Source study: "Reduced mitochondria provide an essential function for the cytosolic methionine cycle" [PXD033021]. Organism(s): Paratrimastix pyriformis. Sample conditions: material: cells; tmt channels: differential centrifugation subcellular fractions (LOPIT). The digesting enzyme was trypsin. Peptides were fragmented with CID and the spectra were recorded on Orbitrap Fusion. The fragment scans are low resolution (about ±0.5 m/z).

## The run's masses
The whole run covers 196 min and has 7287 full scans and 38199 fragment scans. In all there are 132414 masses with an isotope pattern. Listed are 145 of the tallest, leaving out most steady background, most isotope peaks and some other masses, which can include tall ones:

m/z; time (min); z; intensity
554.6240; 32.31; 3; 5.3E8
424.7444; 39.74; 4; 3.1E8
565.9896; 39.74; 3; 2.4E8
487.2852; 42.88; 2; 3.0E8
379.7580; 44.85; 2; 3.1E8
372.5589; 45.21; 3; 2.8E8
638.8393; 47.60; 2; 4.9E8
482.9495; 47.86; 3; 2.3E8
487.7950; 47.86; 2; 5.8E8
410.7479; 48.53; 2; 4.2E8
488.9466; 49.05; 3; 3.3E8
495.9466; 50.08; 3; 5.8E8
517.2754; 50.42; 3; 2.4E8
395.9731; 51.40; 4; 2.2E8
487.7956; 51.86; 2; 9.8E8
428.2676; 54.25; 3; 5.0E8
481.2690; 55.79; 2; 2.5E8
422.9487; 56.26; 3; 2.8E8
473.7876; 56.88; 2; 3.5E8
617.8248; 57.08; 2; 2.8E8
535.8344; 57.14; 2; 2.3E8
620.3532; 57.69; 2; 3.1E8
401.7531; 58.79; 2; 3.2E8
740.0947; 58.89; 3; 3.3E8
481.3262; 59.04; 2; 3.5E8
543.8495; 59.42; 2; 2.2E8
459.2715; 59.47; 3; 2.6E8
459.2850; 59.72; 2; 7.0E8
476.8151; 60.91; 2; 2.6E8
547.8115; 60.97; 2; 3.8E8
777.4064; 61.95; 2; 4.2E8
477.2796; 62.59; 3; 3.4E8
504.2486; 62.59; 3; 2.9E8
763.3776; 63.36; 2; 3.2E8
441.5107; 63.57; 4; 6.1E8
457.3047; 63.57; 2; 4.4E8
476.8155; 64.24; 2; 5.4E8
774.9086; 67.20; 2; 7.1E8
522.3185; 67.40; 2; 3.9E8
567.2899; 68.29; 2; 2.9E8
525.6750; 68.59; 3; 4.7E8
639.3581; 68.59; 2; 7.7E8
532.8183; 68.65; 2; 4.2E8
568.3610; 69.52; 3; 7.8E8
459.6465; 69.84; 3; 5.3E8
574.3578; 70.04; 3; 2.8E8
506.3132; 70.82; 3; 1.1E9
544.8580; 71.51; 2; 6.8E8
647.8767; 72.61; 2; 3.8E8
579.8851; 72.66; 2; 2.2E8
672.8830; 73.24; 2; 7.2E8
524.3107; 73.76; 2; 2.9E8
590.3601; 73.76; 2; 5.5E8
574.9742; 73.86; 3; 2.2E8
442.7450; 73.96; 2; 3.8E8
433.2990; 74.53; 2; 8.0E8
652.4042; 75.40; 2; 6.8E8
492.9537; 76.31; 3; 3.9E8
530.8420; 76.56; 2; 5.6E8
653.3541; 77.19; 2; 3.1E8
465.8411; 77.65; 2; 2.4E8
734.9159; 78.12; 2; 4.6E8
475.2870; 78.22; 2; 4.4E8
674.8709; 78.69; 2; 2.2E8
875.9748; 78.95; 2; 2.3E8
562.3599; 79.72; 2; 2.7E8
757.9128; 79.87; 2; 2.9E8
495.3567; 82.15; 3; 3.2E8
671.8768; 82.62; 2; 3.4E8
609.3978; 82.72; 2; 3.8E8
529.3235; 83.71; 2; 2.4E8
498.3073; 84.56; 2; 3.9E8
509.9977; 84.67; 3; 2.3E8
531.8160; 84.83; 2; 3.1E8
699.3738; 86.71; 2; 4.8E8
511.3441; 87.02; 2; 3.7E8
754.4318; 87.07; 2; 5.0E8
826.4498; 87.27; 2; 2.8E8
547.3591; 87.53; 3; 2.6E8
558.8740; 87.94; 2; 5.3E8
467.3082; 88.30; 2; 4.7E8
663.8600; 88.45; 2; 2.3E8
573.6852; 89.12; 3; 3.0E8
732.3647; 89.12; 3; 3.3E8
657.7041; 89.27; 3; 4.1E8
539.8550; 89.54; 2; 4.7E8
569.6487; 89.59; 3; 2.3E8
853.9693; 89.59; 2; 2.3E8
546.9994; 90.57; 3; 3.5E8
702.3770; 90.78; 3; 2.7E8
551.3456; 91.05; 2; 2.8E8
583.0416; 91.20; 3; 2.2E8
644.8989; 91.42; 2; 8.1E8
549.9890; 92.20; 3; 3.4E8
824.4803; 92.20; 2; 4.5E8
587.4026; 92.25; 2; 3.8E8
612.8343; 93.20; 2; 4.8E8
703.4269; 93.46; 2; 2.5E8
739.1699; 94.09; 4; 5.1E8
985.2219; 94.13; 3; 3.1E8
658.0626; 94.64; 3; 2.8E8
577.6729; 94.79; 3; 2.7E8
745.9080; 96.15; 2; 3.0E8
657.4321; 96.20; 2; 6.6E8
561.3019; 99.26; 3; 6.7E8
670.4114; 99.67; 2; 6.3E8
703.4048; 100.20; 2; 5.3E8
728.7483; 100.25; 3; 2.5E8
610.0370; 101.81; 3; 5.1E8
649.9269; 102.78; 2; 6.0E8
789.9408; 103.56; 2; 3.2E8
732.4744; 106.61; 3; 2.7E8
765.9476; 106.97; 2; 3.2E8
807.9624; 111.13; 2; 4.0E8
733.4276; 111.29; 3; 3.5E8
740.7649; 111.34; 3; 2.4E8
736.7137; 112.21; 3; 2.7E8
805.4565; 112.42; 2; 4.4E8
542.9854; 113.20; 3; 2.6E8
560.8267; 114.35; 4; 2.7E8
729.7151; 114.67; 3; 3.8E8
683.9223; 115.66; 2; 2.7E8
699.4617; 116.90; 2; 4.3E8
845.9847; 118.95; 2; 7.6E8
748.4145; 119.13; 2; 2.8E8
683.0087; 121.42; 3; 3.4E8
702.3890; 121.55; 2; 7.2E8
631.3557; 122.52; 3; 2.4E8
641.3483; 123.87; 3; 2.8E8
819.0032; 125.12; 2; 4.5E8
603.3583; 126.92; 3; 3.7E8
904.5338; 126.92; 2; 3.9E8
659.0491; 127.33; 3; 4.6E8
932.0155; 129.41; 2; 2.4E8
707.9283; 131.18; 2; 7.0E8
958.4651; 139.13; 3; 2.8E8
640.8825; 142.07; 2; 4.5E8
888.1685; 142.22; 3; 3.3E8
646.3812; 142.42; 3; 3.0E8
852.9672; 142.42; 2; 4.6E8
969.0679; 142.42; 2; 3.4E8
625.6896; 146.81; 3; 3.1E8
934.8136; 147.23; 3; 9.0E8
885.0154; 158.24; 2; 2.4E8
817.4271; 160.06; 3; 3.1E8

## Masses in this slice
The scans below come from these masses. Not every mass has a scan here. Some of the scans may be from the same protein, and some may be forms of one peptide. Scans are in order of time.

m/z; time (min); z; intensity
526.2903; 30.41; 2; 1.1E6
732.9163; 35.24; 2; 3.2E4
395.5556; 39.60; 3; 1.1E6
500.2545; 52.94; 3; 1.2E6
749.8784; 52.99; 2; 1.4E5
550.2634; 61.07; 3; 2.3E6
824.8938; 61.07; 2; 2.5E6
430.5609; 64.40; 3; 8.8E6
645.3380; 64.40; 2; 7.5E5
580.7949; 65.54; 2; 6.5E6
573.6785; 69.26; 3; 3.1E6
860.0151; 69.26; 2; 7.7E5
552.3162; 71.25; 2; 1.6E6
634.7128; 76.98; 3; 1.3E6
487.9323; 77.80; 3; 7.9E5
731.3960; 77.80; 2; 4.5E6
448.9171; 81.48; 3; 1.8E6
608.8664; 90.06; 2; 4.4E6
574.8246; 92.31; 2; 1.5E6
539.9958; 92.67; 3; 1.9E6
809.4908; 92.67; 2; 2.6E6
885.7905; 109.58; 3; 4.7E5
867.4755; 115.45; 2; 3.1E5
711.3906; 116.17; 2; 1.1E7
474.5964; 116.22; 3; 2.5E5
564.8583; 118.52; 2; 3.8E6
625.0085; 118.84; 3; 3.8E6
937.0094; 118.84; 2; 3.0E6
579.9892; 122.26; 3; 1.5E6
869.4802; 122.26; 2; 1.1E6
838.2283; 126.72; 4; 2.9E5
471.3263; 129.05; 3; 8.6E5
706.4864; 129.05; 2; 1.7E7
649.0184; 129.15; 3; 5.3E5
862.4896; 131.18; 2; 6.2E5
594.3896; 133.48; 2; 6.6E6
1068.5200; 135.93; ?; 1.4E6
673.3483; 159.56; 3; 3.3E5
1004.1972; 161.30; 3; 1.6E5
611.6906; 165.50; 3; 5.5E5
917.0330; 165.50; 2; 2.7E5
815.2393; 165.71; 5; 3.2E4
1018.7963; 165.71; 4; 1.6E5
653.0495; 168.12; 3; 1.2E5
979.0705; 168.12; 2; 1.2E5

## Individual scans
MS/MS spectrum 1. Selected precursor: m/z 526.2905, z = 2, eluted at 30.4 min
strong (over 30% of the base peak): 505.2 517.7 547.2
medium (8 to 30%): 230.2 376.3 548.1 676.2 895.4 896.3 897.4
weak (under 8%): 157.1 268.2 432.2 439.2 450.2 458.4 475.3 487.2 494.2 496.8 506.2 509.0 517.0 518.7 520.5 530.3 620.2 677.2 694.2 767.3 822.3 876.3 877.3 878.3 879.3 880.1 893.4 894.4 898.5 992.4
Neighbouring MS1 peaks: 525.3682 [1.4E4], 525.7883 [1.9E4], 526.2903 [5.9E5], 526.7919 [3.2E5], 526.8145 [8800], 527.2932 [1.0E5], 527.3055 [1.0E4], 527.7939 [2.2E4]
Peaks accounted for:
| m/z | ion |
|---|---|
| 432.2 | y4 |
| 487.2 | b2-H2O |
| 505.2 | b2 |
| 506.2 | b2 13C |
| 517.7 | parent-H2O++ |
| 547.2 | y5 |
| 548.1 | y5 13C |
| 620.2 | b3 |
| 676.2 | y6-H2O |
| 694.2 | y6 |
| 877.3 | b6 |
Assignment: [TMT6plex]-QFDGVTR
Confidence: high, 95%
Next best: -
From: Coatomer subunit alpha (CopA) (PAPYR_4014, A0ABQ8UL54)

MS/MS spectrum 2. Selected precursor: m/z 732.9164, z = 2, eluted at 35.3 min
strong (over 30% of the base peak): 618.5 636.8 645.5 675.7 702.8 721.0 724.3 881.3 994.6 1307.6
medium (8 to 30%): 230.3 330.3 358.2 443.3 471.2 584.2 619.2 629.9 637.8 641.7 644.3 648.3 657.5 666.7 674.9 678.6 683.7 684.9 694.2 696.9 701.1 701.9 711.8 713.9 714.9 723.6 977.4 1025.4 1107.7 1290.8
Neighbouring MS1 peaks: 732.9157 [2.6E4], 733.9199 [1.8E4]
Peaks accounted for:
| m/z | ion |
|---|---|
| 330.3 | a1 |
| 358.2 | b1 |
| 443.3 | a2 |
| 471.2 | b2 |
| 584.2 | b3 |
| 724.3 | parent-H2O++ |
| 881.3 | y7 |
| 977.4 | y8-NH3 |
| 994.6 | y8 |
| 1025.4 | b7 |
| 1107.7 | y9 |
| 1290.8 | b9 |
Assignment: [TMT6plex]-QLIGQQQHQR
Confidence: moderate, 75%
Next best: -
From: Uncharacterized protein (PAPYR_3073, A0ABQ8USX4), if the peptide is right

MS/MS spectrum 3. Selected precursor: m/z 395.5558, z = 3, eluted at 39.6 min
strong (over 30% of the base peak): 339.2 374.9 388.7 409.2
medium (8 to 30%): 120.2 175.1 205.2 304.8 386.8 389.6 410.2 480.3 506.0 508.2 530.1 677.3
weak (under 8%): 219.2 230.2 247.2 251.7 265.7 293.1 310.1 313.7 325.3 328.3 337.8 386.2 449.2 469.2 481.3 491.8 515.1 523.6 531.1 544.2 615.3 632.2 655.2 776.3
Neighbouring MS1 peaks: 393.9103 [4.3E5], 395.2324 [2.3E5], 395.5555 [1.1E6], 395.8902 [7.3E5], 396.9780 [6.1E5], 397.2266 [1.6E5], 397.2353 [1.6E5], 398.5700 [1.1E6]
Peaks accounted for:
| m/z | ion |
|---|---|
| 120.2 | F immonium |
| 175.1 | y1 |
| 205.2 | y3++ |
| 265.7 | b2++ |
| 328.3 | y5++ |
| 339.2 | b3++ |
| 388.7 | b4++ |
| 409.2 | y3 |
| 410.2 | y3 13C |
| 506.0 | b6++ |
| 508.2 | y4 |
| 530.1 | b2 |
| 531.1 | b2 13C |
| 655.2 | y5 |
| 677.3 | b3 |
| 776.3 | b4 |
Assignment: [TMT6plex]-YHFVPHR
Confidence: very high, 98%
Next best: -
From: Clu domain-containing protein (PAPYR_4620, A0ABQ8UJD3)

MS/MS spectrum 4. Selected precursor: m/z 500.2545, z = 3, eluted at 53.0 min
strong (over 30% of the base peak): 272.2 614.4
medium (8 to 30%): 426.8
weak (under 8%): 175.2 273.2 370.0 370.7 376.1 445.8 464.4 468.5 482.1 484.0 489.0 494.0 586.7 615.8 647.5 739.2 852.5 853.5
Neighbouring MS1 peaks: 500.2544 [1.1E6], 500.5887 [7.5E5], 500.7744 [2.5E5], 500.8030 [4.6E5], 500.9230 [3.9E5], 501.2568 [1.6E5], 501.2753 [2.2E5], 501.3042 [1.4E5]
Peaks accounted for:
| m/z | ion |
|---|---|
| 175.2 | y1 |
| 272.2 | y2 |
| 426.8 | b5++ |
| 614.4 | b8++ |
| 647.5 | y5 |
| 852.5 | b5 |
| 853.5 | b5 13C |
Assignment: [TMT6plex]-NEHEIPYDPR
Confidence: high, 90%
Next best: -
From: Coatomer subunit alpha (CopA) (PAPYR_4014, A0ABQ8UL54)

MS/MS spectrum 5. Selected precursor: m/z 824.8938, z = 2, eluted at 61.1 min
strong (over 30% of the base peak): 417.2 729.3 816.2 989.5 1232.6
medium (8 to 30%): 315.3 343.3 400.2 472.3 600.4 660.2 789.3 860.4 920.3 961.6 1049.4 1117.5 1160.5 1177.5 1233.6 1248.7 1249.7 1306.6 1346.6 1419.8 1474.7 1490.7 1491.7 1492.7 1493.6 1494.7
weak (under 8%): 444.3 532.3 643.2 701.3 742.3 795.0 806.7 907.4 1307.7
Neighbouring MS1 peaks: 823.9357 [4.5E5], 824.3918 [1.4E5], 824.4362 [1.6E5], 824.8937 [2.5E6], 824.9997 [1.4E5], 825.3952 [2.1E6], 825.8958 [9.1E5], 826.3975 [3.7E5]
Peaks accounted for:
| m/z | ion |
|---|---|
| 315.3 | a1 |
| 343.3 | b1 |
| 400.2 | y3-NH3 |
| 417.2 | y3 |
| 444.3 | a2 |
| 472.3 | b2 |
| 532.3 | y4 |
| 600.4 | b3 |
| 643.2 | y5-NH3 |
| 660.2 | y5 |
| 701.3 | a4 |
| 729.3 | b4 |
| 789.3 | y6 |
| 816.2 | parent-H2O++ |
| 860.4 | b5 |
| 920.3 | y7 |
| 989.5 | b6 |
| 1049.4 | y8 |
| 1117.5 | b7 |
| 1160.5 | y9-NH3 |
| 1177.5 | y9 |
| 1232.6 | b8 |
| 1233.6 | b8 13C |
| 1306.6 | y10 |
| 1307.7 | y10 13C |
| 1346.6 | b9 |
| 1474.7 | b10 |
Assignment: [TMT6plex]-LEQEMEQDNQR
Confidence: very high, 99%
Next best: -
From: Syntaxin 10 L homeolog (PAPYR_1045, A0ABQ8UV35)

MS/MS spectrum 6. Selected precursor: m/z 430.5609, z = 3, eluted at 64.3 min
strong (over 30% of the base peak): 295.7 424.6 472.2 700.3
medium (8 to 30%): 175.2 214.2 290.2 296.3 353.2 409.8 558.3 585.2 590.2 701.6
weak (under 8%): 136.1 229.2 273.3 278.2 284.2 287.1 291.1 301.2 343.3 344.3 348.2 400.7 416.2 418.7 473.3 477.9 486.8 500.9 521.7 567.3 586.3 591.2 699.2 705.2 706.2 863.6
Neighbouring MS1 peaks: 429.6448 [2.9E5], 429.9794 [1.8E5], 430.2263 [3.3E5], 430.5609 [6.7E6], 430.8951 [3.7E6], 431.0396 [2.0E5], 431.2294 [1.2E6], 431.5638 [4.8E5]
Peaks accounted for:
| m/z | ion |
|---|---|
| 136.1 | Y immonium |
| 175.2 | y1 |
| 214.2 | y3++ |
| 290.2 | y2 |
| 295.7 | y4++ |
| 343.3 | b1 |
| 353.2 | y5++ |
| 409.8 | y6++ |
| 424.6 | parent-H2O+++ |
| 472.2 | b2 |
| 473.3 | b2 13C |
| 500.9 | b6++ |
| 558.3 | b7++ |
| 567.3 | b3-H2O |
| 585.2 | b3 |
| 586.3 | b3 13C |
| 590.2 | y4 |
| 591.2 | y4 13C |
| 700.3 | b4 |
| 705.2 | y5 |
| 706.2 | y5 13C |
| 863.6 | b5 |
Assignment: [TMT6plex]-LEIDYHDR
Confidence: very high, 99%
Next best: -
From: Coatomer subunit alpha (CopA) (PAPYR_4014, A0ABQ8UL54)

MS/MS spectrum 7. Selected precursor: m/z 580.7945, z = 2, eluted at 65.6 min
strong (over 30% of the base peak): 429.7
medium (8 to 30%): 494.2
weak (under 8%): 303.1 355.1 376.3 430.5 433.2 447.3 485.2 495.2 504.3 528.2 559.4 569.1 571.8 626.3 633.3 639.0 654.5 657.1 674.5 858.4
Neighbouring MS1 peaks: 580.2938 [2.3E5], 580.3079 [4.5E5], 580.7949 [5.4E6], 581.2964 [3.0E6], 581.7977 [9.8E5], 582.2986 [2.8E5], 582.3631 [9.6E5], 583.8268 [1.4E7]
Peaks accounted for:
| m/z | ion |
|---|---|
| 376.3 | y1 |
| 429.7 | y6++ |
| 485.2 | y7-H2O++ |
| 494.2 | y7++ |
| 504.3 | y2 |
| 528.2 | b5 |
| 571.8 | parent-H2O++ |
| 633.3 | y3 |
| 657.1 | b6 |
| 858.4 | y6 |
Assignment: [Acetyl]-MEPGAEQK[TMT6plex]
Confidence: very high, 99%
Next best: -
From: Serine-threonine kinase receptor-associated protein (PAPYR_8523, A0ABQ8UG32)

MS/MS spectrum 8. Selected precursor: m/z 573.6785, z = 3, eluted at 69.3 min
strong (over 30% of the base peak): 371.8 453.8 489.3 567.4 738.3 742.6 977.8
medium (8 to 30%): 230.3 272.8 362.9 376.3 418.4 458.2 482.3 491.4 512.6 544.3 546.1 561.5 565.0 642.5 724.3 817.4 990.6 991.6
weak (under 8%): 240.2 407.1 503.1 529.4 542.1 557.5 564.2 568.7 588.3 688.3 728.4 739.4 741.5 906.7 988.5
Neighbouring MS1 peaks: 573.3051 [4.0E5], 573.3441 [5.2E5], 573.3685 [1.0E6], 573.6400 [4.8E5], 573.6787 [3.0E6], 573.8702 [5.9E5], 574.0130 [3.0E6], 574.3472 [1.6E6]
Peaks accounted for:
| m/z | ion |
|---|---|
| 272.8 | y3++ |
| 371.8 | y5++ |
| 376.3 | y1 |
| 418.4 | b7++ |
| 453.8 | b8++ |
| 482.3 | y8-H2O++ or b3-NH3 |
| 489.3 | b9++ |
| 491.4 | y8++ |
| 544.3 | y3 |
| 588.3 | b11++ |
| 724.3 | y5-H2O |
| 738.3 | b6 |
| 739.4 | b6 13C |
| 742.6 | y5 |
| 817.4 | b7-H2O |
| 906.7 | b8 |
| 977.8 | b9 |
Assignment: [TMT6plex]-ATPAPAPAAPTPAK[TMT6plex]
Confidence: high, 90%
Next best: -
From: Uncharacterized protein (PAPYR_10294, A0ABQ8UDI0)

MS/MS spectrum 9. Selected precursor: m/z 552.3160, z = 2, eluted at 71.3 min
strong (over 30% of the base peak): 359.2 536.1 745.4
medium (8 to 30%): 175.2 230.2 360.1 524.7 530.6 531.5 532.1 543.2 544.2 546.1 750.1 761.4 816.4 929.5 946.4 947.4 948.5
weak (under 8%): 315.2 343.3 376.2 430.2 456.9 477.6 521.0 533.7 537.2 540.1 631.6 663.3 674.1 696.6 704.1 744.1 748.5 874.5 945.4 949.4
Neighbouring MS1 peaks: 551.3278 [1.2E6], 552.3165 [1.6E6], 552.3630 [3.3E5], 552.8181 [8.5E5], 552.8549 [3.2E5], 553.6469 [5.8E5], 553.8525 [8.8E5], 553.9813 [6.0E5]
Peaks accounted for:
| m/z | ion |
|---|---|
| 175.2 | y1 |
| 359.2 | y3 |
| 360.1 | y3 13C |
| 430.2 | b2 |
| 543.2 | parent-H2O++ |
| 745.4 | y7 |
| 816.4 | b6 |
| 929.5 | b7 |
Assignment: [TMT6plex]-EASLDALR
Confidence: low, 40%
Next best: [TMT6plex]-EATVAVER - very low, 10%
From: Clu domain-containing protein (PAPYR_4620, A0ABQ8UJD3), if the peptide is right

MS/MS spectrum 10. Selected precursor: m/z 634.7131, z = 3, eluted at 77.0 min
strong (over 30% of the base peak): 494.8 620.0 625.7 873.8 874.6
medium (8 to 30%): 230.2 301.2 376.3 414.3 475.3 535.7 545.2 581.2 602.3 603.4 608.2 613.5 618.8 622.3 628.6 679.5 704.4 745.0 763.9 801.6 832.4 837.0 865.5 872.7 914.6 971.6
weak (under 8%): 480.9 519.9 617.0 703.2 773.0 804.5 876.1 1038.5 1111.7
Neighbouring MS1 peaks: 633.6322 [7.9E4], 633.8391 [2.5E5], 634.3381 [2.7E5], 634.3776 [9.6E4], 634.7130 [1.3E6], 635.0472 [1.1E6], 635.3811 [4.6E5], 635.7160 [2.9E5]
Peaks accounted for:
| m/z | ion |
|---|---|
| 301.2 | b1 |
| 376.3 | y1 |
| 414.3 | b2 |
| 475.3 | y2 |
| 494.8 | b7++ |
| 535.7 | y7++ |
| 545.2 | b3 |
| 602.3 | b4 |
| 603.4 | y3 |
| 679.5 | y10++ |
| 703.2 | b5 |
| 704.4 | y4 |
| 745.0 | y11++ |
| 763.9 | b12++ |
| 801.6 | y12++ |
| 804.5 | a6 |
| 832.4 | b6 |
| 914.6 | y6 |
Assignment: [TMT6plex]-ALMGTERPITQVK[TMT6plex]
Confidence: very high, 99%
Next best: -
From: Serine-threonine kinase receptor-associated protein (PAPYR_8523, A0ABQ8UG32)

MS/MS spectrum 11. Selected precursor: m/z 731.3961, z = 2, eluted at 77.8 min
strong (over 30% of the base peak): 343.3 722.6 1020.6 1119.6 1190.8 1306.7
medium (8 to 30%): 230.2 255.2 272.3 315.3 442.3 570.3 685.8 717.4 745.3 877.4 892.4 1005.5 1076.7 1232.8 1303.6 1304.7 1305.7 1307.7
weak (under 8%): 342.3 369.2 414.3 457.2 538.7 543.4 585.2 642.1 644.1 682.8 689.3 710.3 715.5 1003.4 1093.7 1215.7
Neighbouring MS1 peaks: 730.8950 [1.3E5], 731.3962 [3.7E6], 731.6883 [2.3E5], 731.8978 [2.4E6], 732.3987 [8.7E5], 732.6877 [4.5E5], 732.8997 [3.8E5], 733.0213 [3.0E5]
Peaks accounted for:
| m/z | ion |
|---|---|
| 255.2 | y2-NH3 |
| 272.3 | y2 |
| 315.3 | a1 |
| 343.3 | b1 |
| 369.2 | y3-NH3 |
| 414.3 | a2 |
| 442.3 | b2 |
| 457.2 | y4 |
| 570.3 | b3 |
| 585.2 | y5 |
| 689.3 | a4 |
| 717.4 | b4 |
| 722.6 | parent-H2O++ |
| 745.3 | y6 |
| 877.4 | b5 |
| 892.4 | y7 |
| 1003.4 | y8-NH3 |
| 1005.5 | b6 |
| 1020.6 | y8 |
| 1076.7 | b7 |
| 1119.6 | y9 |
| 1190.8 | b8 |
Assignment: [TMT6plex]-IVQFC[Carbamidomethyl]QANPR
Confidence: very high, 99%
Next best: -
From: Coatomer subunit alpha (CopA) (PAPYR_4014, A0ABQ8UL54)

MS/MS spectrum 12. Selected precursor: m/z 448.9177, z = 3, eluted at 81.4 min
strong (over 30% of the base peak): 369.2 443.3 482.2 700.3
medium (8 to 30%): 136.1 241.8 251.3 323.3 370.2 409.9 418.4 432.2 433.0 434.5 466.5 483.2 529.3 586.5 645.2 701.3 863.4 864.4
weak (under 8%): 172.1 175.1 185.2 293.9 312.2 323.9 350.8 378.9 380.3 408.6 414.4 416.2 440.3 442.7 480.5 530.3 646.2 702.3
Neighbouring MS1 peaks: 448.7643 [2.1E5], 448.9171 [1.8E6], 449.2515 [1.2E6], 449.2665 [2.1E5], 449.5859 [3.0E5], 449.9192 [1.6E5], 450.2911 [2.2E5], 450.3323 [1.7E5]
Peaks accounted for:
| m/z | ion |
|---|---|
| 136.1 | Y immonium |
| 175.1 | y1 |
| 185.2 | y3++ |
| 241.8 | y4++ |
| 312.2 | y2 |
| 323.3 | y5++ |
| 350.8 | b4++ |
| 369.2 | y3 |
| 370.2 | y3 13C |
| 380.3 | y6++ |
| 408.6 | y7++ |
| 416.2 | b1 |
| 432.2 | b5++ |
| 482.2 | y4 |
| 483.2 | y4 13C |
| 529.3 | b2 |
| 530.3 | b2 13C |
| 645.2 | y5 |
| 646.2 | y5 13C |
| 700.3 | b4 |
| 701.3 | b4 13C |
| 863.4 | b5 |
| 864.4 | b5 13C |
Assignment: [TMT6plex]-WIGNYLGHR
Confidence: very high, 99%
Next best: -
From: Serine-threonine kinase receptor-associated protein (PAPYR_8523, A0ABQ8UG32)

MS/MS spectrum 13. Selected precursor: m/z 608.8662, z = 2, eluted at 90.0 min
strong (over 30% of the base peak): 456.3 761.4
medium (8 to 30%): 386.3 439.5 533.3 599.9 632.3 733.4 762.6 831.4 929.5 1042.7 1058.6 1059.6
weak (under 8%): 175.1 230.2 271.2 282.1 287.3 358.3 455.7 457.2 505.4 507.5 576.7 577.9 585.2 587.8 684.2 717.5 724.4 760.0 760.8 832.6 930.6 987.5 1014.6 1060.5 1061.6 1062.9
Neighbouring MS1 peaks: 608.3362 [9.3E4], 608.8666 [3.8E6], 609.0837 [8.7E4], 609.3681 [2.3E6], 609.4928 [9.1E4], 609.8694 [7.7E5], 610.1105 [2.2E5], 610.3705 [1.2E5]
Peaks accounted for:
| m/z | ion |
|---|---|
| 175.1 | y1 |
| 271.2 | y2-NH3 |
| 287.3 | b1 |
| 358.3 | a2 |
| 386.3 | b2 |
| 456.3 | y4 |
| 457.2 | y4 13C |
| 505.4 | a3 |
| 533.3 | b3 |
| 585.2 | y5 |
| 599.9 | parent-H2O++ |
| 632.3 | b4 |
| 684.2 | y6 |
| 733.4 | a5 |
| 761.4 | b5 |
| 762.6 | b5 13C |
| 831.4 | y7 |
| 929.5 | b7 |
| 1014.6 | a8 |
| 1042.7 | b8 |
Assignment: [TMT6plex]-GVFVEPAIR
Confidence: very high, 99%
Next best: -
From: Kinesin-related protein 1 (PAPYR_4179, A0ABQ8UPZ6)

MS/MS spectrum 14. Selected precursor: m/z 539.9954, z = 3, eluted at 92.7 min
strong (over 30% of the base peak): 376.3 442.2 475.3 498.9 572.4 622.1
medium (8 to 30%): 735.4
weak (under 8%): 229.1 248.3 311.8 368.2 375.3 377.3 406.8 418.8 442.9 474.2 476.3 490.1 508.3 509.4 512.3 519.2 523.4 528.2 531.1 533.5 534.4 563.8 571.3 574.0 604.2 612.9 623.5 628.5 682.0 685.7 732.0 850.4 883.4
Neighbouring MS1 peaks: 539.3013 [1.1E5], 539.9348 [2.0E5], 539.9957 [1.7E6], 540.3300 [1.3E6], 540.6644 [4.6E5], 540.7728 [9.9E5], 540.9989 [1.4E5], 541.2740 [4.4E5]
Peaks accounted for:
| m/z | ion |
|---|---|
| 368.2 | y4++ |
| 376.3 | y1 |
| 377.3 | y1 13C |
| 406.8 | b7++ |
| 442.2 | b8++ |
| 475.3 | y2 |
| 476.3 | y2 13C |
| 498.9 | b9++ |
| 512.3 | a4 |
| 572.4 | b10++ |
| 622.1 | b11++ |
| 735.4 | y4 |
| 883.4 | b8 |
Assignment: [TMT6plex]-AAPATGNALFVK[TMT6plex]
Confidence: high, 90%
Next best: -
From: Coatomer subunit alpha (CopA) (PAPYR_4014, A0ABQ8UL54)

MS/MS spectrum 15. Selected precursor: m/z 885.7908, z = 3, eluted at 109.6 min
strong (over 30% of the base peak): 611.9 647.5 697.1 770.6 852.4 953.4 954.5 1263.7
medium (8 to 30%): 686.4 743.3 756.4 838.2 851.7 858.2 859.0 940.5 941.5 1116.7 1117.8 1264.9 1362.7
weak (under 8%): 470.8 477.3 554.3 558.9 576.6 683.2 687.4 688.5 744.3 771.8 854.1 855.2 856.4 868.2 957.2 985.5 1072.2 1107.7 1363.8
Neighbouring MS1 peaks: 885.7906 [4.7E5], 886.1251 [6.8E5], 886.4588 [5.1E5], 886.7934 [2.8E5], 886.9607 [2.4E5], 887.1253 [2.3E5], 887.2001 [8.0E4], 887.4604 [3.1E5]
Peaks accounted for:
| m/z | ion |
|---|---|
| 470.8 | b6++ |
| 477.3 | y9++ |
| 558.9 | y10++ |
| 611.9 | b9++ |
| 647.5 | b10++ |
| 686.4 | y6 |
| 697.1 | b11++ |
| 743.3 | y7 |
| 770.6 | b12++ |
| 852.4 | b13++ |
| 856.4 | y8 |
| 858.2 | y16++ |
| 940.5 | b6 |
| 941.5 | b6 13C |
| 953.4 | y9 |
| 954.5 | y9 13C |
| 957.2 | b15++ |
| 985.5 | b16++ |
| 1116.7 | y10 |
| 1263.7 | y11 |
| 1362.7 | y12 |
| 1363.8 | y12 13C |
Assignment: [TMT6plex]-INHSC[Carbamidomethyl]VPNAAVFYPIGGDEPLR
Confidence: high, 90%
Next best: -
From: Histone-lysine n (PAPYR_5604, A0ABQ8UJP2)

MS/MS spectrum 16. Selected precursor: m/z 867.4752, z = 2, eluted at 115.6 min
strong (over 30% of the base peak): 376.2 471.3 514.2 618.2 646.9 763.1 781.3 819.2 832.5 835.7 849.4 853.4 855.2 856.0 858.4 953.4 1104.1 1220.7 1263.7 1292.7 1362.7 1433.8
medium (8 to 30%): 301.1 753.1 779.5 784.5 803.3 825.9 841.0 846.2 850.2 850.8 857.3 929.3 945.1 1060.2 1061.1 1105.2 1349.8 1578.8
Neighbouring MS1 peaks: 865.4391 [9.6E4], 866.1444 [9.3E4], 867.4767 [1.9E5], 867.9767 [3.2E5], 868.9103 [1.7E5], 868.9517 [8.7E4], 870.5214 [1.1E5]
Against scan 15, the neutral mass is about 921.41 Da lighter. The peaks in common include that scan's y9, y11 and y12.
Peaks accounted for:
| m/z | ion |
|---|---|
| 301.1 | b1 |
| 471.3 | b3 |
| 514.2 | y4 |
| 618.2 | b4 |
| 781.3 | b5 |
| 858.4 | parent-H2O++ |
| 953.4 | y9 |
| 1220.7 | b10 |
| 1263.7 | y11 |
| 1349.8 | b11 |
| 1362.7 | y12 |
| 1433.8 | y13 |
Assignment: [TMT6plex]-AAVFYPIGGDEPLR
Confidence: very high, 99%
Next best: -
From: Histone-lysine n (PAPYR_5604, A0ABQ8UJP2)

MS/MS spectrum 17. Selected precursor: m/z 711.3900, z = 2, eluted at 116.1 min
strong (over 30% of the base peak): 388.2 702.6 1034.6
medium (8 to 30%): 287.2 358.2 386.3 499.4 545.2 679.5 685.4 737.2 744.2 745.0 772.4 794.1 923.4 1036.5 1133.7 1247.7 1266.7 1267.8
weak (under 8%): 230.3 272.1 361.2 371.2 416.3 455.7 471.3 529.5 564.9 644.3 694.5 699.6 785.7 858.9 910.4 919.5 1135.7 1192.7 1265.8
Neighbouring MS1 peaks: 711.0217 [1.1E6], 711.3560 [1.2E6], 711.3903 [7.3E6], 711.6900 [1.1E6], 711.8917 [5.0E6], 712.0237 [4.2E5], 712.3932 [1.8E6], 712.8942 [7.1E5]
Peaks accounted for:
| m/z | ion |
|---|---|
| 272.1 | y2-NH3 |
| 287.2 | b1 |
| 358.2 | a2 |
| 371.2 | y3-NH3 |
| 386.3 | b2 |
| 388.2 | y3 |
| 471.3 | a3 |
| 499.4 | b3 |
| 685.4 | b4 |
| 702.6 | parent-H2O++ |
| 737.2 | y6 |
| 772.4 | b5 |
| 919.5 | b6 |
| 923.4 | y7 |
| 1034.6 | b7 |
| 1036.5 | y8 |
| 1133.7 | b8 |
| 1135.7 | y9 |
| 1247.7 | b9 |
Assignment: [TMT6plex]-GVIWSFDVNR
Confidence: very high, 99%
Next best: -
From: Serine-threonine kinase receptor-associated protein (PAPYR_8523, A0ABQ8UG32)

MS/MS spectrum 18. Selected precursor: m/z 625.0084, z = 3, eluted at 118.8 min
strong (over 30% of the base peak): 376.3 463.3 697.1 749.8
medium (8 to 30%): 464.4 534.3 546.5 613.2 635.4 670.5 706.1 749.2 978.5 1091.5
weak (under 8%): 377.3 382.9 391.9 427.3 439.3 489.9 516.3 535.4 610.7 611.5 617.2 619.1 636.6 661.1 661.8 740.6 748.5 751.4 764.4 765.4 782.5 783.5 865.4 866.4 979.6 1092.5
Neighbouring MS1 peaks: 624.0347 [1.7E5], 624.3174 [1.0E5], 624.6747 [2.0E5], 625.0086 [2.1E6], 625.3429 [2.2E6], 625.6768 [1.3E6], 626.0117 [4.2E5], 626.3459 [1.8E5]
Peaks accounted for:
| m/z | ion |
|---|---|
| 376.3 | y1 |
| 391.9 | y5++ |
| 439.3 | y6-H2O++ |
| 463.3 | y2 |
| 464.4 | y2 13C |
| 489.9 | b7++ |
| 516.3 | y3-H2O |
| 534.3 | y3 |
| 535.4 | y3 13C |
| 546.5 | b8++ |
| 635.4 | y4 |
| 670.5 | b10++ |
| 697.1 | b11-H2O++ |
| 706.1 | b11++ |
| 749.8 | b12++ |
| 764.4 | y5-H2O |
| 782.5 | y5 |
| 783.5 | y5 13C |
| 865.4 | b6 |
| 866.4 | b6 13C |
| 978.5 | b7 |
| 979.6 | b7 13C |
| 1091.5 | b8 |
| 1092.5 | b8 13C |
Assignment: [TMT6plex]-FNSDGDILFTASK[TMT6plex]
Confidence: very high, 99%
Next best: -
From: Serine-threonine kinase receptor-associated protein (PAPYR_8523, A0ABQ8UG32)

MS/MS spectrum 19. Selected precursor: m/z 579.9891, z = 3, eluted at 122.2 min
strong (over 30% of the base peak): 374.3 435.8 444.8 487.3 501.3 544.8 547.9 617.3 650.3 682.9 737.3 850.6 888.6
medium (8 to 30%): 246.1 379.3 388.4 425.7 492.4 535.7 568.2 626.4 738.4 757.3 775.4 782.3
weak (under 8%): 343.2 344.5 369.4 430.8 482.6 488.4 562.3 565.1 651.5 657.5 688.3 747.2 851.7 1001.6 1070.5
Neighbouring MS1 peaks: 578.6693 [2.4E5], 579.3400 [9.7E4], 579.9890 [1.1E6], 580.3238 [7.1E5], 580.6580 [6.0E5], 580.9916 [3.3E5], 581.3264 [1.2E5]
Peaks accounted for:
| m/z | ion |
|---|---|
| 246.1 | y2 |
| 343.2 | b1 |
| 369.4 | y6++ |
| 374.3 | y3 |
| 388.4 | b5++ |
| 425.7 | y7++ |
| 435.8 | b6-H2O++ |
| 444.8 | b6++ |
| 482.6 | y8++ |
| 487.3 | y4 |
| 488.4 | y4 13C |
| 492.4 | b7-H2O++ |
| 501.3 | b7++ |
| 535.7 | b8-H2O++ |
| 544.8 | b8++ |
| 617.3 | b9-H2O++ |
| 626.4 | b9++ |
| 650.3 | y5 |
| 651.5 | y5 13C |
| 682.9 | b10++ |
| 688.3 | b4 |
| 737.3 | y6 |
| 738.4 | y6 13C |
| 747.2 | b11++ |
| 757.3 | b5-H2O |
| 775.4 | b5 |
| 782.3 | b12++ |
| 850.6 | y7 |
| 851.7 | y7 13C |
| 888.6 | b6 |
| 1001.6 | b7 |
| 1070.5 | b8-H2O |
Assignment: [TMT6plex]-IC[Carbamidomethyl]GQSLISYLQAR
Confidence: very high, 99%
Next best: -
From: Coatomer subunit alpha (CopA) (PAPYR_4014, A0ABQ8UL54)

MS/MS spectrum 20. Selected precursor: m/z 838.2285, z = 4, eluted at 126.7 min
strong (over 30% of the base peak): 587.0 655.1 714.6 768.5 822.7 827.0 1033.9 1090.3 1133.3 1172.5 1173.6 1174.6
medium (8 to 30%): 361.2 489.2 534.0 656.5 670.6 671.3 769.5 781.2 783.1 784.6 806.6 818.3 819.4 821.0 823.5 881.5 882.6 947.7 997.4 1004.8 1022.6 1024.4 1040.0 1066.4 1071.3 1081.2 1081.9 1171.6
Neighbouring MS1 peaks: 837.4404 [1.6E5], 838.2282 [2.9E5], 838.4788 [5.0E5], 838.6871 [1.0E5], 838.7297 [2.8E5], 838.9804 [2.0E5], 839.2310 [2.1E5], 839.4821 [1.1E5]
Peaks accounted for:
| m/z | ion |
|---|---|
| 361.2 | y3 |
| 534.0 | b9++ |
| 587.0 | y10++ |
| 768.5 | b6 |
| 769.5 | b6 13C |
| 781.2 | y19+++ |
| 881.5 | b7 or b13++ |
| 997.4 | b24+++ or y26-H2O+++ |
| 1024.4 | b16-H2O++ |
| 1171.6 | y19++ |
| 1172.5 | y10 |
| 1173.6 | y10 13C |
Assignment: [TMT6plex]-LGAALILQGQIK[TMT6plex]PTTTIPELYGHDGER
Confidence: high, 90%
Next best: -
From: Clu domain-containing protein (PAPYR_4620, A0ABQ8UJD3)

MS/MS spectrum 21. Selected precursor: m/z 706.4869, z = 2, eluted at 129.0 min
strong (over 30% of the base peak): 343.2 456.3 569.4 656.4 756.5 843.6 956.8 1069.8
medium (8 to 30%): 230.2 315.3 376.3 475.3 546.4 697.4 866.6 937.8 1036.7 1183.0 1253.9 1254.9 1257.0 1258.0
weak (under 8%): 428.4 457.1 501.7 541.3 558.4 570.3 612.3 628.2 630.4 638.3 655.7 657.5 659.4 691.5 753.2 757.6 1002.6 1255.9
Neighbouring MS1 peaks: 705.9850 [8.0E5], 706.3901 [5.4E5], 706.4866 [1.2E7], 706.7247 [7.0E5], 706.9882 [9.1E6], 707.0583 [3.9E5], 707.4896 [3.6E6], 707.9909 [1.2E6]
Peaks accounted for:
| m/z | ion |
|---|---|
| 315.3 | a1 |
| 343.2 | b1 |
| 376.3 | y1 |
| 428.4 | a2 |
| 456.3 | b2 |
| 457.1 | b2 13C |
| 475.3 | y2 |
| 546.4 | y3 |
| 569.4 | b3 |
| 570.3 | b3 13C |
| 638.3 | b4-H2O |
| 656.4 | b4 |
| 657.5 | b4 13C |
| 659.4 | y4 |
| 697.4 | parent-H2O++ |
| 756.5 | y5 |
| 757.6 | y5 13C |
| 843.6 | y6 |
| 866.6 | b6 |
| 937.8 | b7 |
| 956.8 | y7 |
| 1036.7 | b8 |
| 1069.8 | y8 |
Assignment: [TMT6plex]-LLLSPLAVK[TMT6plex]
Confidence: very high, 99%
Next best: -
From: Uncharacterized protein (PAPYR_10294, A0ABQ8UDI0)

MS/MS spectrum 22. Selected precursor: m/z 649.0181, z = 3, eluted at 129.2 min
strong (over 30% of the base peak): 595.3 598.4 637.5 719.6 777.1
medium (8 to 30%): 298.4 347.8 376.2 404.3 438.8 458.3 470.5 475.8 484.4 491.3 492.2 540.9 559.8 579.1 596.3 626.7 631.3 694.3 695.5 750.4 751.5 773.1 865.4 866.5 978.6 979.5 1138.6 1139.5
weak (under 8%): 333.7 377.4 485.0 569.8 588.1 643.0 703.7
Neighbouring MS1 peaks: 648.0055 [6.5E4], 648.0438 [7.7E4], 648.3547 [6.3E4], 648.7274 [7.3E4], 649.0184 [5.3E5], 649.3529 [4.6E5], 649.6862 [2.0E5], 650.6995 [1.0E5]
Peaks accounted for:
| m/z | ion |
|---|---|
| 298.4 | b3++ |
| 347.8 | b4++ |
| 404.3 | b5++ |
| 458.3 | b2 |
| 484.4 | b6++ |
| 540.9 | b7++ |
| 569.8 | y9++ |
| 595.3 | b3 |
| 596.3 | b3 13C |
| 598.4 | b8++ |
| 626.7 | b9++ or y10++ |
| 643.0 | parent-H2O+++ |
| 750.4 | y6 |
| 751.5 | y6 13C |
| 773.1 | b11++ |
| 865.4 | y7 |
| 978.6 | y8 |
| 979.5 | y8 13C |
| 1138.6 | y9 |
| 1139.5 | y9 13C |
Assignment: [TMT6plex]-LDHVLC[Carbamidomethyl]LDGYELIR
Confidence: very high, 99%
Next best: -
From: Uncharacterized protein (PAPYR_2544, A0ABQ8UPJ8)

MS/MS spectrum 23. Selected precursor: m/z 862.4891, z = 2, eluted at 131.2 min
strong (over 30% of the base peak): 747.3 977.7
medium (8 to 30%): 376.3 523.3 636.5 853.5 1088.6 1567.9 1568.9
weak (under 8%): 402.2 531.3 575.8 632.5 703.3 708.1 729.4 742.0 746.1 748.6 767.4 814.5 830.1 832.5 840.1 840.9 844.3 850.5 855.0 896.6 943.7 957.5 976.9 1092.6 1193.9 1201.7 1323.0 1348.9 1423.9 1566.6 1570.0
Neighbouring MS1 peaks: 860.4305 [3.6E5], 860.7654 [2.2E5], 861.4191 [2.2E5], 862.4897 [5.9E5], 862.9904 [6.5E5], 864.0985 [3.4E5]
Peaks accounted for:
| m/z | ion |
|---|---|
| 376.3 | y1 |
| 402.2 | b2 |
| 523.3 | y2 |
| 531.3 | b3 |
| 632.5 | b4 |
| 636.5 | y3 |
| 729.4 | b5-H2O |
| 747.3 | b5 |
| 767.4 | y4 |
| 844.3 | b6 |
| 853.5 | parent-H2O++ |
| 957.5 | b7 |
| 977.7 | y6 |
| 1088.6 | b8 |
| 1092.6 | y7 |
| 1193.9 | y8 |
| 1201.7 | b9 |
| 1348.9 | b10 |
| 1423.9 | y10 |
Assignment: [TMT6plex]-ATETDPLMLFK[TMT6plex]
Confidence: very high, 99%
Next best: -
From: Histone-lysine n (PAPYR_5604, A0ABQ8UJP2)

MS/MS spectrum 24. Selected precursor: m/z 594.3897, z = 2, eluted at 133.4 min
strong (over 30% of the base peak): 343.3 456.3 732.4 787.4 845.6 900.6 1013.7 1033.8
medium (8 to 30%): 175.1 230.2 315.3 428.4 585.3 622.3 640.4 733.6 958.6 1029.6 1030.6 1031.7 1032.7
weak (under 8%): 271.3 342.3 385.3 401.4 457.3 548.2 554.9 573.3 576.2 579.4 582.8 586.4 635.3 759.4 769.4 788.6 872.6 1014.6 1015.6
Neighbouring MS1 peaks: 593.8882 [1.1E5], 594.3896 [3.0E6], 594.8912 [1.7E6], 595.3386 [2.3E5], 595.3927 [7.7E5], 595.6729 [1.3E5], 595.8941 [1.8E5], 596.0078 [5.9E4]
Peaks accounted for:
| m/z | ion |
|---|---|
| 175.1 | y1 |
| 271.3 | y2-NH3 |
| 315.3 | a1 |
| 343.3 | b1 |
| 401.4 | y3 |
| 428.4 | a2 |
| 456.3 | b2 |
| 457.3 | b2 13C |
| 548.2 | y4 |
| 585.3 | parent-H2O++ |
| 622.3 | b4-H2O |
| 635.3 | y5 |
| 640.4 | b4 |
| 732.4 | y6 |
| 733.6 | y6 13C |
| 759.4 | a5 |
| 769.4 | b5-H2O |
| 787.4 | b5 |
| 788.6 | b5 13C |
| 845.6 | y7 |
| 872.6 | a6 |
| 900.6 | b6 |
| 1013.7 | b7 |
| 1014.6 | b7 13C |
Assignment: [TMT6plex]-LLPSFILR
Confidence: very high, 99%
Next best: -
From: Translation machinery-associated protein 16 (PAPYR_2079, A0ABQ8URM7)

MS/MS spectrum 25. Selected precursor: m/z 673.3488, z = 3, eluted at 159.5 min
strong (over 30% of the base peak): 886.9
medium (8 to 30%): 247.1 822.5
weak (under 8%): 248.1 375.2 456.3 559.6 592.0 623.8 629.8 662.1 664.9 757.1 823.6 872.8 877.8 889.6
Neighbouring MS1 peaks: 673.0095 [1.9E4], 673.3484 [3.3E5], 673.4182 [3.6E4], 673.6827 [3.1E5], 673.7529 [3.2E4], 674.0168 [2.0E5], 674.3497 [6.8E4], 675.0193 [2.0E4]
Peaks accounted for:
| m/z | ion |
|---|---|
| 247.1 | y2 |
| 757.1 | b12++ |
| 822.5 | b13++ |
| 886.9 | b14++ |
Assignment: [TMT6plex]-ALELAALFTHTDMQPM
Confidence: low, 60%
Next best: -
From: Coatomer subunit alpha (CopA) (PAPYR_4014, A0ABQ8UL54), if the peptide is right

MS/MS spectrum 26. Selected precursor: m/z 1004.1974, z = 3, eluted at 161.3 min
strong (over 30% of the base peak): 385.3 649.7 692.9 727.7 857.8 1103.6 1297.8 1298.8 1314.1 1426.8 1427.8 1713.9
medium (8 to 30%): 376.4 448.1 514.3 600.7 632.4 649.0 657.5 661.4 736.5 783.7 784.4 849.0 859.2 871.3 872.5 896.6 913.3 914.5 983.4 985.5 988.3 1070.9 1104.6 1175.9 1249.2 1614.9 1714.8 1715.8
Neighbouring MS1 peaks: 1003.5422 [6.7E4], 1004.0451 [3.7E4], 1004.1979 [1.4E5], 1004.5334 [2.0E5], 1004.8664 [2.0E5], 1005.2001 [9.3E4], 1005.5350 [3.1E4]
Peaks accounted for:
| m/z | ion |
|---|---|
| 385.3 | y3 |
| 514.3 | y4 |
| 632.4 | b4 |
| 649.7 | y11++ |
| 657.5 | b11++ |
| 661.4 | y5 |
| 692.9 | b12++ |
| 727.7 | b13-H2O++ |
| 736.5 | b13++ |
| 857.8 | b15++ |
| 985.5 | y8 |
| 1070.9 | b19++ |
| 1103.6 | b9 |
| 1104.6 | b9 13C |
| 1175.9 | b21++ |
| 1249.2 | b22++ |
| 1297.8 | y11 |
| 1298.8 | y11 13C |
| 1314.1 | b23++ |
| 1426.8 | y12 |
| 1713.9 | b15 |
| 1714.8 | b15 13C |
Assignment: [TMT6plex]-AFPSPATSDPLASLEPSQNPLFEPLR
Confidence: very high, 99%
Next best: -
From: Histone-lysine n (PAPYR_5604, A0ABQ8UJP2)

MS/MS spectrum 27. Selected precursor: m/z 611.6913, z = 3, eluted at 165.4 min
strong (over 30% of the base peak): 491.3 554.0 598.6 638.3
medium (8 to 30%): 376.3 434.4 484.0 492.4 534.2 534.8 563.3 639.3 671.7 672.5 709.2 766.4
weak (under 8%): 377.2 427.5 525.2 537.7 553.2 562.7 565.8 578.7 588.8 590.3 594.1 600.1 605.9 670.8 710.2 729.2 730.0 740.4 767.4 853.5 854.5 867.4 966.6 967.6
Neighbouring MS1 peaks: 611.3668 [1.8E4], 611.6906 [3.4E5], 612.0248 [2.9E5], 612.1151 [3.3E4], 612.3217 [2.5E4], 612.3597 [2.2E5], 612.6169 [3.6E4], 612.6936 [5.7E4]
Peaks accounted for:
| m/z | ion |
|---|---|
| 376.3 | y1 |
| 377.2 | y1 13C |
| 434.4 | y6++ |
| 484.0 | b6++ |
| 491.3 | y2 |
| 492.4 | y2 13C |
| 525.2 | b7-H2O++ |
| 534.8 | b7++ |
| 554.0 | b8-H2O++ |
| 598.6 | b9++ |
| 638.3 | y3 |
| 639.3 | y3 13C |
| 671.7 | b10++ |
| 709.2 | y4 |
| 710.2 | y4 13C |
| 740.4 | b4 |
| 766.4 | y5 |
| 767.4 | y5 13C |
| 853.5 | b5 |
| 854.5 | b5 13C |
| 867.4 | y6 |
| 966.6 | b6 |
| 967.6 | b6 13C |
Assignment: [TMT6plex]-SFLYLITGAFDK[TMT6plex]
Confidence: very high, 99%
Next best: -
From: Coatomer subunit alpha (CopA) (PAPYR_4014, A0ABQ8UL54)

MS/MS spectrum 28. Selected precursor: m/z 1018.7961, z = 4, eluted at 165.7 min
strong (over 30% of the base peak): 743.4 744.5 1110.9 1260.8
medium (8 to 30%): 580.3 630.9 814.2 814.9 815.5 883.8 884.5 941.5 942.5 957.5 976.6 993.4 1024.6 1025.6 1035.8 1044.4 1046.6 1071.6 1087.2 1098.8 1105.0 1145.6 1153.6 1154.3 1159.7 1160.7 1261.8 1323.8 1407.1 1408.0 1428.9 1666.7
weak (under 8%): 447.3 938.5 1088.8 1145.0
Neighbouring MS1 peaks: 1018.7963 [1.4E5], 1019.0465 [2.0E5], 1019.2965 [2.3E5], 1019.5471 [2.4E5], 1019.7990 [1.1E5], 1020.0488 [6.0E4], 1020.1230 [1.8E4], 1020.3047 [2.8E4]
Peaks accounted for:
| m/z | ion |
|---|---|
| 447.3 | y2 |
| 580.3 | b8++ |
| 630.9 | b9++ |
| 743.4 | y6 |
| 744.5 | y6 13C |
| 814.2 | b13++ or y7 |
| 941.5 | b6 |
| 957.5 | y17++ |
| 993.4 | y18++ |
| 1035.8 | b18-H2O++ |
| 1087.2 | y20++ |
| 1088.8 | b7 |
| 1153.6 | b20++ |
| 1159.7 | b8 |
| 1260.8 | b9 |
| 1261.8 | b9 13C |
| 1407.1 | y27++ |
| 1428.9 | b11 |
Assignment: [TMT6plex]-EDLLLQFATPAPTATTSTAM[Oxidation]PSVEDLIAQAPGAAAK[TMT6plex]
Confidence: high, 90%
Next best: -
From: Coatomer subunit alpha (CopA) (PAPYR_4014, A0ABQ8UL54)

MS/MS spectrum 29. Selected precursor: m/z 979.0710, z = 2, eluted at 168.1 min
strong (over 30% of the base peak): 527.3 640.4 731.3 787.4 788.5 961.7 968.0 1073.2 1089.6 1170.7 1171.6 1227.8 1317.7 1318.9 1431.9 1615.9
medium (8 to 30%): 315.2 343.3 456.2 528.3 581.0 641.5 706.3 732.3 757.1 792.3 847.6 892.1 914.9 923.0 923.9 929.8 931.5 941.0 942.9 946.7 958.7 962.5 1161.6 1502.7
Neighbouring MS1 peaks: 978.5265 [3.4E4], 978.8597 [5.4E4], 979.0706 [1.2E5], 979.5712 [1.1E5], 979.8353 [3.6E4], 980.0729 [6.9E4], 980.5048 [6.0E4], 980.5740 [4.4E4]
Peaks accounted for:
| m/z | ion |
|---|---|
| 315.2 | a1 |
| 343.3 | b1 |
| 456.2 | b2 |
| 527.3 | b3 |
| 528.3 | b3 13C |
| 640.4 | b4 |
| 641.5 | b4 13C |
| 731.3 | y6 |
| 732.3 | y6 13C |
| 787.4 | b5 |
| 788.5 | b5 13C |
| 1073.2 | y9 |
| 1170.7 | y10 |
| 1317.7 | y11 |
Assignment: [TMT6plex]-LIALFPNLDQLDLSR
Confidence: very high, 99%
Next best: -
From: protein-tyrosine-phosphatase (PAPYR_2473, A0ABQ8UPD9)

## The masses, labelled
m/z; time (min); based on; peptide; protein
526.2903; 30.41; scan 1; [TMT6plex]-QFDGVTR; Coatomer subunit alpha (CopA) (A0ABQ8UL54)
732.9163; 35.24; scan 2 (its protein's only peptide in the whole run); [TMT6plex]-QLIGQQQHQR (uncertain); Uncharacterized protein (A0ABQ8USX4), if the peptide is right (rests on one peptide)
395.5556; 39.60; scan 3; [TMT6plex]-YHFVPHR; Clu domain-containing protein (A0ABQ8UJD3)
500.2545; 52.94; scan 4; [TMT6plex]-NEHEIPYDPR; Coatomer subunit alpha (CopA) (A0ABQ8UL54)
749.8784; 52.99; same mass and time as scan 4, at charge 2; [TMT6plex]-NEHEIPYDPR; Coatomer subunit alpha (CopA) (A0ABQ8UL54)
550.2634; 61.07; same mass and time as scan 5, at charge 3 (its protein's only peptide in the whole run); [TMT6plex]-LEQEMEQDNQR; Syntaxin 10 L homeolog (A0ABQ8UV35) (rests on one peptide)
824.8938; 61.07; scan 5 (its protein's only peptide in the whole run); [TMT6plex]-LEQEMEQDNQR; Syntaxin 10 L homeolog (A0ABQ8UV35) (rests on one peptide)
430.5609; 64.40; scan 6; [TMT6plex]-LEIDYHDR; Coatomer subunit alpha (CopA) (A0ABQ8UL54)
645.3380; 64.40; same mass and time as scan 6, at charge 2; [TMT6plex]-LEIDYHDR; Coatomer subunit alpha (CopA) (A0ABQ8UL54)
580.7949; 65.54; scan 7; [Acetyl]-MEPGAEQK[TMT6plex]; Serine-threonine kinase receptor-associated protein (A0ABQ8UG32)
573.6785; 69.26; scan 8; [TMT6plex]-ATPAPAPAAPTPAK[TMT6plex]; Uncharacterized protein (A0ABQ8UDI0)
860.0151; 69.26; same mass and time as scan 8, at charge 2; [TMT6plex]-ATPAPAPAAPTPAK[TMT6plex]; Uncharacterized protein (A0ABQ8UDI0)
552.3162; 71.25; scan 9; [TMT6plex]-EASLDALR (only a guess); Clu domain-containing protein (A0ABQ8UJD3), if the peptide is right
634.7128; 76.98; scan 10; [TMT6plex]-ALMGTERPITQVK[TMT6plex]; Serine-threonine kinase receptor-associated protein (A0ABQ8UG32)
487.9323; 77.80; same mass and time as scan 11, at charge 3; [TMT6plex]-IVQFC[Carbamidomethyl]QANPR; Coatomer subunit alpha (CopA) (A0ABQ8UL54)
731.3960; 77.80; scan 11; [TMT6plex]-IVQFC[Carbamidomethyl]QANPR; Coatomer subunit alpha (CopA) (A0ABQ8UL54)
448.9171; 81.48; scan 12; [TMT6plex]-WIGNYLGHR; Serine-threonine kinase receptor-associated protein (A0ABQ8UG32)
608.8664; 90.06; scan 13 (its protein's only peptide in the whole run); [TMT6plex]-GVFVEPAIR; Kinesin-related protein 1 (A0ABQ8UPZ6) (rests on one peptide)
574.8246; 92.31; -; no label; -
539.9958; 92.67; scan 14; [TMT6plex]-AAPATGNALFVK[TMT6plex]; Coatomer subunit alpha (CopA) (A0ABQ8UL54)
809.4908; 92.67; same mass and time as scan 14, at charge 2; [TMT6plex]-AAPATGNALFVK[TMT6plex]; Coatomer subunit alpha (CopA) (A0ABQ8UL54)
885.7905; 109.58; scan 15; [TMT6plex]-INHSC[Carbamidomethyl]VPNAAVFYPIGGDEPLR; Histone-lysine n (A0ABQ8UJP2)
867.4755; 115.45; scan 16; [TMT6plex]-AAVFYPIGGDEPLR; Histone-lysine n (A0ABQ8UJP2)
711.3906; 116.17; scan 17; [TMT6plex]-GVIWSFDVNR; Serine-threonine kinase receptor-associated protein (A0ABQ8UG32)
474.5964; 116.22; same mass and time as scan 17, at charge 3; [TMT6plex]-GVIWSFDVNR; Serine-threonine kinase receptor-associated protein (A0ABQ8UG32)
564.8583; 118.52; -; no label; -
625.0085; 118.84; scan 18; [TMT6plex]-FNSDGDILFTASK[TMT6plex]; Serine-threonine kinase receptor-associated protein (A0ABQ8UG32)
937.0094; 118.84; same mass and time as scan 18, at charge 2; [TMT6plex]-FNSDGDILFTASK[TMT6plex]; Serine-threonine kinase receptor-associated protein (A0ABQ8UG32)
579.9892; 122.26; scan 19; [TMT6plex]-IC[Carbamidomethyl]GQSLISYLQAR; Coatomer subunit alpha (CopA) (A0ABQ8UL54)
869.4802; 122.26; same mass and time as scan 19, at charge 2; [TMT6plex]-IC[Carbamidomethyl]GQSLISYLQAR; Coatomer subunit alpha (CopA) (A0ABQ8UL54)
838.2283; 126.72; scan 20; [TMT6plex]-LGAALILQGQIK[TMT6plex]PTTTIPELYGHDGER; Clu domain-containing protein (A0ABQ8UJD3)
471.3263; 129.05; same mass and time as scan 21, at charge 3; [TMT6plex]-LLLSPLAVK[TMT6plex]; Uncharacterized protein (A0ABQ8UDI0)
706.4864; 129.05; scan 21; [TMT6plex]-LLLSPLAVK[TMT6plex]; Uncharacterized protein (A0ABQ8UDI0)
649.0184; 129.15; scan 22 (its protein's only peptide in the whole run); [TMT6plex]-LDHVLC[Carbamidomethyl]LDGYELIR; Uncharacterized protein (A0ABQ8UPJ8) (rests on one peptide)
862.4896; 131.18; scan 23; [TMT6plex]-ATETDPLMLFK[TMT6plex]; Histone-lysine n (A0ABQ8UJP2)
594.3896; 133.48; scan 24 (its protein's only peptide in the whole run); [TMT6plex]-LLPSFILR; Translation machinery-associated protein 16 (A0ABQ8URM7) (rests on one peptide)
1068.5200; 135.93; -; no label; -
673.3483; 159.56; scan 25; [TMT6plex]-ALELAALFTHTDMQPM (uncertain); Coatomer subunit alpha (CopA) (A0ABQ8UL54), if the peptide is right
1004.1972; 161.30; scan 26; [TMT6plex]-AFPSPATSDPLASLEPSQNPLFEPLR; Histone-lysine n (A0ABQ8UJP2)
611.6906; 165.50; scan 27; [TMT6plex]-SFLYLITGAFDK[TMT6plex]; Coatomer subunit alpha (CopA) (A0ABQ8UL54)
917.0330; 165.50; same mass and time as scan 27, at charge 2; [TMT6plex]-SFLYLITGAFDK[TMT6plex]; Coatomer subunit alpha (CopA) (A0ABQ8UL54)
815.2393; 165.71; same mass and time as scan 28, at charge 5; [TMT6plex]-EDLLLQFATPAPTATTSTAM[Oxidation]PSVEDLIAQAPGAAAK[TMT6plex]; Coatomer subunit alpha (CopA) (A0ABQ8UL54)
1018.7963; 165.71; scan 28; [TMT6plex]-EDLLLQFATPAPTATTSTAM[Oxidation]PSVEDLIAQAPGAAAK[TMT6plex]; Coatomer subunit alpha (CopA) (A0ABQ8UL54)
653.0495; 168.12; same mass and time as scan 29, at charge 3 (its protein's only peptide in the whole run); [TMT6plex]-LIALFPNLDQLDLSR; protein-tyrosine-phosphatase (A0ABQ8UPD9) (rests on one peptide)
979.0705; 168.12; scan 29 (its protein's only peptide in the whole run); [TMT6plex]-LIALFPNLDQLDLSR; protein-tyrosine-phosphatase (A0ABQ8UPD9) (rests on one peptide)

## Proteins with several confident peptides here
- Scans 1, 4, 6, 11, 14, 19, 27 and 28: 8 peptides of Coatomer subunit alpha (CopA) (PAPYR_4014, A0ABQ8UL54). These scans cover residues 5-16, 205-212, 634-640, 648-660, 732-743, 818-853 and 1216-1235 of its 1286 residues. Scan 25 may belong here too.
- Scans 3 and 20: 2 peptides of Clu domain-containing protein (PAPYR_4620, A0ABQ8UJD3). These scans cover residues 831-837 and 1275-1301 of its 1784 residues. Scan 9 may belong here too.
- Scans 7, 10, 12, 17 and 18: 5 peptides of Serine-threonine kinase receptor-associated protein (PAPYR_8523, A0ABQ8UG32). These scans cover residues 1-8, 27-52 and 66-84 of its 360 residues.
- Scans 8 and 21: 2 peptides of Uncharacterized protein (PAPYR_10294, A0ABQ8UDI0). These scans cover residues 30-38 and 164-177 of its 367 residues.
- Scans 15, 16, 23 and 26: 4 peptides of Histone-lysine n (PAPYR_5604, A0ABQ8UJP2). These scans cover residues 112-122, 391-416 and 427-448 of its 514 residues.